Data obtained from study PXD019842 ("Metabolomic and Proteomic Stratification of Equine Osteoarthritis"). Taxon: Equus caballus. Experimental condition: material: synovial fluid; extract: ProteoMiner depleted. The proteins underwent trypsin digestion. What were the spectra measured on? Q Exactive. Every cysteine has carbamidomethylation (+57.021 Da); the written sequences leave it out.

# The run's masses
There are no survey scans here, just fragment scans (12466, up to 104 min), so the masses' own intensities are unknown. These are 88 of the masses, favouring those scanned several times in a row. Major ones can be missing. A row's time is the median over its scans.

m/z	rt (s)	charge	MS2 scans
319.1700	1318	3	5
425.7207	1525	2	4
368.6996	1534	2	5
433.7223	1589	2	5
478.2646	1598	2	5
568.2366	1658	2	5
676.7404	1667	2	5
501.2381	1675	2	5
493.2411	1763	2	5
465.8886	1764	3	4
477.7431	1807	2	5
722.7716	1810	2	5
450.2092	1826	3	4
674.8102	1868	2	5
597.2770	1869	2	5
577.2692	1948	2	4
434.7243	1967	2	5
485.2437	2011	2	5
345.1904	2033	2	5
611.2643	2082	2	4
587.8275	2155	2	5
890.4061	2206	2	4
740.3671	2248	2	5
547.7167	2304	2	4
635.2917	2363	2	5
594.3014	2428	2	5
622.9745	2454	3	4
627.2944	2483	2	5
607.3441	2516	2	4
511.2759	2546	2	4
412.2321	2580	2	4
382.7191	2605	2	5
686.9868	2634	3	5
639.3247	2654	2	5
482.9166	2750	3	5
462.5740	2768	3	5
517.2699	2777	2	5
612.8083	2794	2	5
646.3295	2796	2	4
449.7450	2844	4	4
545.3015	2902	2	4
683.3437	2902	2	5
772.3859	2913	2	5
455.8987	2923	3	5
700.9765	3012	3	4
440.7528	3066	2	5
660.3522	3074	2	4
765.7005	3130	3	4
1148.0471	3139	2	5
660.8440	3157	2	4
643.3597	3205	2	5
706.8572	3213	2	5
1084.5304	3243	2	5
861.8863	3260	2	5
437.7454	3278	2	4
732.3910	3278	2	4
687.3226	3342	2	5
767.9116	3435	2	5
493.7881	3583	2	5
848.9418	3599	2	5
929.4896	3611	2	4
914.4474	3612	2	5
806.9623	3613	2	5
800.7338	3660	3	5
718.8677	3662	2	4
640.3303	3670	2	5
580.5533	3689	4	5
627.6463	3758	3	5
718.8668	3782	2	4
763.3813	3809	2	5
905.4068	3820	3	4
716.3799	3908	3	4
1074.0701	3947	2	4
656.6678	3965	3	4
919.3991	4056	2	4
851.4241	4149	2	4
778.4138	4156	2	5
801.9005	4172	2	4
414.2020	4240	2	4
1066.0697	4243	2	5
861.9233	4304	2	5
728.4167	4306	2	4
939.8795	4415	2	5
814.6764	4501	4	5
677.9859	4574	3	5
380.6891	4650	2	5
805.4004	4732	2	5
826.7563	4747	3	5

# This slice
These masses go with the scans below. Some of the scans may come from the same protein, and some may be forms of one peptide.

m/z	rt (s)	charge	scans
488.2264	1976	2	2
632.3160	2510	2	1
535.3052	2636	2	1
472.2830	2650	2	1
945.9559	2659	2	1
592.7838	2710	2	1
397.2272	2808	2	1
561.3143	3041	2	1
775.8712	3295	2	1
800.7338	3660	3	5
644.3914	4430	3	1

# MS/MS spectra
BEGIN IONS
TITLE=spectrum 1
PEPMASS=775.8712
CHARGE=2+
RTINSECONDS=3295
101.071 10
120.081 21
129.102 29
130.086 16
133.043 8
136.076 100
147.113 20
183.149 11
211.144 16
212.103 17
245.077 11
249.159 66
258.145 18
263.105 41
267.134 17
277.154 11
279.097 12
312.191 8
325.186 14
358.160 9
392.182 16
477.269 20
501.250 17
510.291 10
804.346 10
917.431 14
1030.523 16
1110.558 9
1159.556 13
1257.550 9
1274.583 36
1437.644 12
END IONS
Proposed sequence: LYDSDAFRYCIK
Est. probability: 0.80
Other contenders: something else - 0.20
From: Solute carrier organic anion transporter family member (SLCO1C1, F7E1R5), if the peptide is right
Explained peaks:
136.076  immonium Y
249.159  a2
1274.583  y10
129.102  y1-H2O
120.081  immonium F
147.113  y1
130.086  y1-NH3
392.182  b3
1159.556  y9
279.097  internal YD
1437.644  y11
277.154  b2
1257.550  y10-NH3
133.043  immonium C(cam)

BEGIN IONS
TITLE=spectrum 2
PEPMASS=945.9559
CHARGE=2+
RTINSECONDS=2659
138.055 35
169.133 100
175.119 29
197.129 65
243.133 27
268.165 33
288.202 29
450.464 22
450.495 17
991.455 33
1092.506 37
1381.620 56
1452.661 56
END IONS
Proposed sequence: LEPVAGTMTCGQTQEIR
Est. probability: 0.90
From: Pregnancy zone protein (LOC100061763, F6REX3)
Explained peaks:
169.133  internal PV-CO
197.129  internal PV
1381.620  y12
1452.661  y13
1092.506  y9
268.165  internal PVA
991.455  y8
175.119  y1
288.202  y2
243.133  b2

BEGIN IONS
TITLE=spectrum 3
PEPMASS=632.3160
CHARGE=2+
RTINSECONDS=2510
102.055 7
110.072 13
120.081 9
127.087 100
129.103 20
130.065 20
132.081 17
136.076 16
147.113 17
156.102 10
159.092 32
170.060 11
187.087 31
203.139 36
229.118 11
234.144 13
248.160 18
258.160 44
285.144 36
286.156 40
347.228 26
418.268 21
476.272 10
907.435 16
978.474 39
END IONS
Proposed sequence: VWASSDAEALSK
Est. probability: 0.98
From: Prothrombin (F2, F7BFJ1)
Explained peaks:
258.160  a2
286.156  b2
978.474  y10
159.092  immonium W
347.228  y3
418.268  y4
129.103  y1-H2O
147.113  y1
907.435  y9
234.144  y2
102.055  immonium E

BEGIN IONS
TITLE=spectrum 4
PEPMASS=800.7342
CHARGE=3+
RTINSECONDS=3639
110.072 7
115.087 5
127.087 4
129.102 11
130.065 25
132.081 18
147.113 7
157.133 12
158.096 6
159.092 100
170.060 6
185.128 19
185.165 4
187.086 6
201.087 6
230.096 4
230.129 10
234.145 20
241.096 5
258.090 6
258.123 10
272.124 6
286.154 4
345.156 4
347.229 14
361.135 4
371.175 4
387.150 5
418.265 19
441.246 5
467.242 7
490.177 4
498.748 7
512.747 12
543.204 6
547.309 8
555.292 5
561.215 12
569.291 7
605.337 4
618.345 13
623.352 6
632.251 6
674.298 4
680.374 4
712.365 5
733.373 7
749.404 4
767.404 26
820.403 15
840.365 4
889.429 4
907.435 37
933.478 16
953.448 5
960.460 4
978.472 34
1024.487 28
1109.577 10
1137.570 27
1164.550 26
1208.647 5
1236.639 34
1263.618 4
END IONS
Relative to scan 3, the neutral mass is about 1136.56 Da heavier. Shared peaks include that scan's y1, y2, y3, y4, y9 and y10.
Proposed sequence: LAVTTHGSPCLVWASSDAEALSK
Est. probability: 0.99
From: Prothrombin (F2, F7BFJ1)
Explained peaks:
159.092  immonium W
907.435  y9
978.472  y10
1236.639  b12
1024.487  b10
1137.570  b11
1164.550  y11
767.404  b8
234.145  y2
185.128  b2
418.265  y4
820.403  y8
347.229  y3
618.345  y6
157.133  a2
512.747  b10++
129.102  y1-H2O
1109.577  a11
230.129  internal WA-CO
258.123  internal WA
547.309  y5
733.373  y7
110.072  immonium H
147.113  y1
569.291  b11++
258.090  internal PC
272.124  internal AEA
623.352  b6
201.087  internal AE
387.150  internal DAEA
1208.647  a12
230.096  internal PC-CO
371.175  internal PCL
361.135  internal ASSD
286.154  internal VW
680.374  b7
345.156  internal WAS
1263.618  y12
605.337  b6-H2O
889.429  y17++
960.460  y10-H2O

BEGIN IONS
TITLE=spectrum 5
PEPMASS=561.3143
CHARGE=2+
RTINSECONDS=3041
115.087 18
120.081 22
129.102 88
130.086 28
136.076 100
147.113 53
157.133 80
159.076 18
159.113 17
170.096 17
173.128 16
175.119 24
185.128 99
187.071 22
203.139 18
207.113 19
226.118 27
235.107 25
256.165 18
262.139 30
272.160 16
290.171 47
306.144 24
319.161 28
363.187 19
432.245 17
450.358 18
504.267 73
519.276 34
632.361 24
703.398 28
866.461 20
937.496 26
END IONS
Proposed sequence: IAAYALSLGDK
Est. probability: 0.99
From: Complement C5 (C5, A0A9L0RMF3)
Explained peaks:
136.076  immonium Y
185.128  b2
129.102  y1-H2O
157.133  a2
147.113  y1
519.276  y5
262.139  y2
319.161  y3
130.086  y1-NH3
703.398  y7
937.496  y9
235.107  internal AY
632.361  y6
306.144  internal AAY
866.461  y8
207.113  internal AY-CO
256.165  b3
432.245  y4
272.160  internal ALS

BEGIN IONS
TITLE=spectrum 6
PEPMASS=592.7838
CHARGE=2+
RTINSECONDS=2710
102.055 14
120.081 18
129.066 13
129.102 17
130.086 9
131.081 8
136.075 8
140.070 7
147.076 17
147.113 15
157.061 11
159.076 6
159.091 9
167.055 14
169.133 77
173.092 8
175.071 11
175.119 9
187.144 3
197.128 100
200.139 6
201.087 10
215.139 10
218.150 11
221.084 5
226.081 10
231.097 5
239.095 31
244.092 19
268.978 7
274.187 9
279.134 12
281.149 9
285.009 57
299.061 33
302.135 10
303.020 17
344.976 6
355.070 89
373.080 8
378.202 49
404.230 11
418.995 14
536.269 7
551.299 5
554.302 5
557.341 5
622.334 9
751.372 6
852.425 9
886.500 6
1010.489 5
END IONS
Proposed sequence: SSSATEAFWAK
Est. probability: 0.99
From: Prothrombin (F2, F7BFJ1)
Explained peaks:
244.092  b3-H2O
120.081  immonium F
147.076  a2
129.102  y1-H2O
147.113  y1
102.055  immonium E
218.150  y2
157.061  b2-H2O
404.230  y3
175.071  b2
622.334  y5
852.425  y7
159.091  immonium W
130.086  y1-NH3
751.372  y6
200.139  y2-H2O
551.299  y4
1010.489  y9

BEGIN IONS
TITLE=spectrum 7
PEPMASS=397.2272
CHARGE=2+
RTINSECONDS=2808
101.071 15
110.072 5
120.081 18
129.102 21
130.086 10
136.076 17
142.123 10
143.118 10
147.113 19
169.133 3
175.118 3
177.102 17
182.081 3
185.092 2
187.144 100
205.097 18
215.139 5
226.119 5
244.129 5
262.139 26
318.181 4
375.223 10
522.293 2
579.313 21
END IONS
Proposed sequence: TIGFLDK
Est. probability: 0.99
From: Pregnancy zone protein (LOC100061763, F6REX3)
Explained peaks:
187.144  a2
262.139  y2
129.102  y1-H2O
579.313  y5
147.113  y1
205.097  internal GF
120.081  immonium F
177.102  internal GF-CO
375.223  y3
130.086  y1-NH3
215.139  b2
244.129  y2-H2O
318.181  internal IGF
522.293  y4

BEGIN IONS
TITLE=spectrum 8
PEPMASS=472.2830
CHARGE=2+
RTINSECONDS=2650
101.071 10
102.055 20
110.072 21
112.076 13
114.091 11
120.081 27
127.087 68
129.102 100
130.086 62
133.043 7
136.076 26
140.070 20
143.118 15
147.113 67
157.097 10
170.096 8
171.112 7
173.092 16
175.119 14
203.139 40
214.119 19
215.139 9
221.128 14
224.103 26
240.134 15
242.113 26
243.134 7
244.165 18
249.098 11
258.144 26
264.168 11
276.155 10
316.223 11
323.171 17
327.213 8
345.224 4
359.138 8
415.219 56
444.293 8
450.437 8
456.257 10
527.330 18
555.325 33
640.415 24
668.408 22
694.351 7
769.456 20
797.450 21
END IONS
Proposed sequence: GLREVIEK
Est. probability: 0.99
From: Phospholipid transfer protein (PLTP, F7CR03)
Explained peaks:
129.102  y1-H2O
147.113  y1
130.086  y1-NH3
555.325  b5
258.144  y2-H2O
640.415  a6
668.408  b6
797.450  b7
769.456  a7
102.055  immonium E
527.330  a5
143.118  a2
456.257  b4
276.155  y2
327.213  b3
171.112  b2

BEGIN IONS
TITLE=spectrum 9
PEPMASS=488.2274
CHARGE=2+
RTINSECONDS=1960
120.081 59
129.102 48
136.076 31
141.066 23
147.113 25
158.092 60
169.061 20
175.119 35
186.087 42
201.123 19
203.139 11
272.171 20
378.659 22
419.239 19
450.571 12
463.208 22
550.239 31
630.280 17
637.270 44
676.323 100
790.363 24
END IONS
Proposed sequence: NANPCFPR
Est. probability: 0.99
From: Cartilage oligomeric matrix protein (COMP, F6U3D3)
Explained peaks:
676.323  y5
158.092  a2
120.081  immonium F
186.087  b2
175.119  y1
790.363  y6
272.171  y2
169.061  b2-NH3
419.239  y3

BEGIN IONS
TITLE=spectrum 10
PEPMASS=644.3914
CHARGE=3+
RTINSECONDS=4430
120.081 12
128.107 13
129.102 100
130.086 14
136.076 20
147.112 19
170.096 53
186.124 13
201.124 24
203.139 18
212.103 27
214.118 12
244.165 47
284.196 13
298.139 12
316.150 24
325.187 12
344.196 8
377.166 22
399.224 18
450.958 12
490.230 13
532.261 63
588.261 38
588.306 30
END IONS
Proposed sequence: unidentified

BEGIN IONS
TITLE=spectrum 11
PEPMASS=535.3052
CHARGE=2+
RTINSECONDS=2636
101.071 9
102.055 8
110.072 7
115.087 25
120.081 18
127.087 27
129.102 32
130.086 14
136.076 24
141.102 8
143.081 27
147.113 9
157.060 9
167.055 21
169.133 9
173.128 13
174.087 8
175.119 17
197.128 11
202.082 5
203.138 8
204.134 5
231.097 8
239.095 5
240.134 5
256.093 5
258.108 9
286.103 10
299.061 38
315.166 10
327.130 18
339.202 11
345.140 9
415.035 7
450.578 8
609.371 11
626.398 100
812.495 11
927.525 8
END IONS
Proposed sequence: AADSVPLQLR
Est. probability: 0.99
From: Apolipoprotein M (APOM, A0A9L0SLS8)
Explained peaks:
626.398  y5
143.081  b2
115.087  a2
327.130  b4-H2O
175.119  y1
609.371  y5-NH3
339.202  internal PLQ
812.495  y7
197.128  internal VP
258.108  b3
345.140  b4
101.071  immonium Q
169.133  internal VP-CO
927.525  y8

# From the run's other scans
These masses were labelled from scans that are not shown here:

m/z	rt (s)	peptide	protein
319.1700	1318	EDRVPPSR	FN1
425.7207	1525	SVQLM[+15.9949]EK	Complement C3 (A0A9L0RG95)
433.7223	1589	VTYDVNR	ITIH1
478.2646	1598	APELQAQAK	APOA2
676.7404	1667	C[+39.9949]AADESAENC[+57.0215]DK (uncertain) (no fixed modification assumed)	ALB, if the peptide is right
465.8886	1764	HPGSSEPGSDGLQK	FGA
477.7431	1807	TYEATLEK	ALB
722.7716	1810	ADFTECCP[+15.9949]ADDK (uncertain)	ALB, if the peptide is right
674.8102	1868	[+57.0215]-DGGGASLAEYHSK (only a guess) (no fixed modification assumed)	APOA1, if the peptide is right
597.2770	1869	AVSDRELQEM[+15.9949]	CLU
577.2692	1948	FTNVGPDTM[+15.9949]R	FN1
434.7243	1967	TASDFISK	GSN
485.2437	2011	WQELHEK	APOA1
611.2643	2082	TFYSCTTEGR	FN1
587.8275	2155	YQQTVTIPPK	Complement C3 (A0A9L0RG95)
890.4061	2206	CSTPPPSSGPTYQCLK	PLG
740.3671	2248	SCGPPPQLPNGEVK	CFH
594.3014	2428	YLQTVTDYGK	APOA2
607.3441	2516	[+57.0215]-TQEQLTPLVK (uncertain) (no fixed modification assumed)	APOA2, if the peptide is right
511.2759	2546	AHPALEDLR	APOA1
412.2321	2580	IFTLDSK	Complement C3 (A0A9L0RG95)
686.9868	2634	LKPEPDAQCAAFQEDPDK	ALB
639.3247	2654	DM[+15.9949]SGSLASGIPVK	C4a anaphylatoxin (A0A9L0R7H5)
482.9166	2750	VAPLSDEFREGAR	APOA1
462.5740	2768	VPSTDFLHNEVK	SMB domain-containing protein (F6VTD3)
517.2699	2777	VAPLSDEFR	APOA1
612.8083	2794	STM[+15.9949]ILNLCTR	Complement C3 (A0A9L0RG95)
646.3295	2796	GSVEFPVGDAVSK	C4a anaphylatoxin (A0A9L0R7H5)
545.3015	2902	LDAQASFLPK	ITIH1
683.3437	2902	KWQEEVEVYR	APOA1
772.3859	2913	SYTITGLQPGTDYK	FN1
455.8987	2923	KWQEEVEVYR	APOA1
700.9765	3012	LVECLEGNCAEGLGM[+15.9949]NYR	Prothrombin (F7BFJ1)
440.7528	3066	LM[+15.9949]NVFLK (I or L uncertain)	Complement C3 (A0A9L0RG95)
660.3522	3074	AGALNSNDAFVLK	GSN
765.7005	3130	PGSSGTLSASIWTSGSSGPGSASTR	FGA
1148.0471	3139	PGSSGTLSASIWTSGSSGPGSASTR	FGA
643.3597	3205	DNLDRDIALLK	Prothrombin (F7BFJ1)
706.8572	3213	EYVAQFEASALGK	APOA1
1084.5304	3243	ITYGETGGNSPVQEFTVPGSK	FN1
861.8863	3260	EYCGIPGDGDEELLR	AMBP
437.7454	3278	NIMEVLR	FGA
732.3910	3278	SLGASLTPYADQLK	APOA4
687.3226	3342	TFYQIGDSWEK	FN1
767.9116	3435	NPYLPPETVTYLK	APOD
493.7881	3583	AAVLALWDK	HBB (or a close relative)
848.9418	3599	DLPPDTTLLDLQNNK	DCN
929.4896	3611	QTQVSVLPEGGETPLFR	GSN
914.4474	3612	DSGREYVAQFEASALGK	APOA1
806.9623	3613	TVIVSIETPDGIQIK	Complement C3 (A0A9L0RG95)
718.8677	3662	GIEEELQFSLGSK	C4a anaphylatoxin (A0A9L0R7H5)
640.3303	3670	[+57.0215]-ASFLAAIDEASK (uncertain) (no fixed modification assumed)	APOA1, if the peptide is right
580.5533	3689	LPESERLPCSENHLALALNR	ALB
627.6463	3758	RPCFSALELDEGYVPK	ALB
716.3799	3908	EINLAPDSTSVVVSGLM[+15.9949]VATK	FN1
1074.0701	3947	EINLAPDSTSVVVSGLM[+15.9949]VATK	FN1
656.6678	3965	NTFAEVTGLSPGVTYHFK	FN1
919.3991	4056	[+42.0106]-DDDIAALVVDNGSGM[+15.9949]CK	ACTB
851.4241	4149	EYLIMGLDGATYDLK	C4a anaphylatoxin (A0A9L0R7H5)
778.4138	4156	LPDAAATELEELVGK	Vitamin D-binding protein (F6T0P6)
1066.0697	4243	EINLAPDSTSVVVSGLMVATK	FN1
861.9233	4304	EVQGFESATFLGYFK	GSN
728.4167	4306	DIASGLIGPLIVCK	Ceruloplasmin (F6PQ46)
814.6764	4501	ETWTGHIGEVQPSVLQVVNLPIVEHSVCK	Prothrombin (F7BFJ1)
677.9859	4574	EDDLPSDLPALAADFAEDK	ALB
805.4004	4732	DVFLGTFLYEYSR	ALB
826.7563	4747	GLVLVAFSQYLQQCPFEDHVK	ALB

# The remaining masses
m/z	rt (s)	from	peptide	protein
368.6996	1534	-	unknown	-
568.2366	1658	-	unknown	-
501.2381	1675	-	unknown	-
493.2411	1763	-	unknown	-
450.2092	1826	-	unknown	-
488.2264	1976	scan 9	NANPCFPR	COMP
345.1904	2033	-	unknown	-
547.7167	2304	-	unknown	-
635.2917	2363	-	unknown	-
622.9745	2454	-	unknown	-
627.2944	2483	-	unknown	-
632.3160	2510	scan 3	VWASSDAEALSK	Prothrombin (F7BFJ1)
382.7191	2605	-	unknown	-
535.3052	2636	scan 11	AADSVPLQLR	APOM
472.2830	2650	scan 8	GLREVIEK	PLTP
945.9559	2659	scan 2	LEPVAGTMTCGQTQEIR	Pregnancy zone protein (F6REX3)
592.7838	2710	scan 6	SSSATEAFWAK	Prothrombin (F7BFJ1)
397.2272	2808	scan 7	TIGFLDK	Pregnancy zone protein (F6REX3)
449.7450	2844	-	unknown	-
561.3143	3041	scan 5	IAAYALSLGDK	Complement C5 (A0A9L0RMF3)
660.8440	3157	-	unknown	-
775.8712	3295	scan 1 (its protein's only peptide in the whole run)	LYDSDAFRYCIK (uncertain)	SLCO1C1, if the peptide is right (rests on one peptide)
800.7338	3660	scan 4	LAVTTHGSPCLVWASSDAEALSK	Prothrombin (F7BFJ1)
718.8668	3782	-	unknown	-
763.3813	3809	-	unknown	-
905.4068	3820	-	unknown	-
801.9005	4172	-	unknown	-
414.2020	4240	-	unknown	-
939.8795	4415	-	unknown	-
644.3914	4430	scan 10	unknown	-
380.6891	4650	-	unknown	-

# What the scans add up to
- Scans 2 and 7: 2 peptides of Pregnancy zone protein (LOC100061763, F6REX3). These scans cover residues 235-241 and 459-475 of its 1477 residues.
- Scans 3, 4 and 6: 3 peptides of Prothrombin (F2, F7BFJ1). These scans cover residues 77-87 and 225-247 of its 622 residues.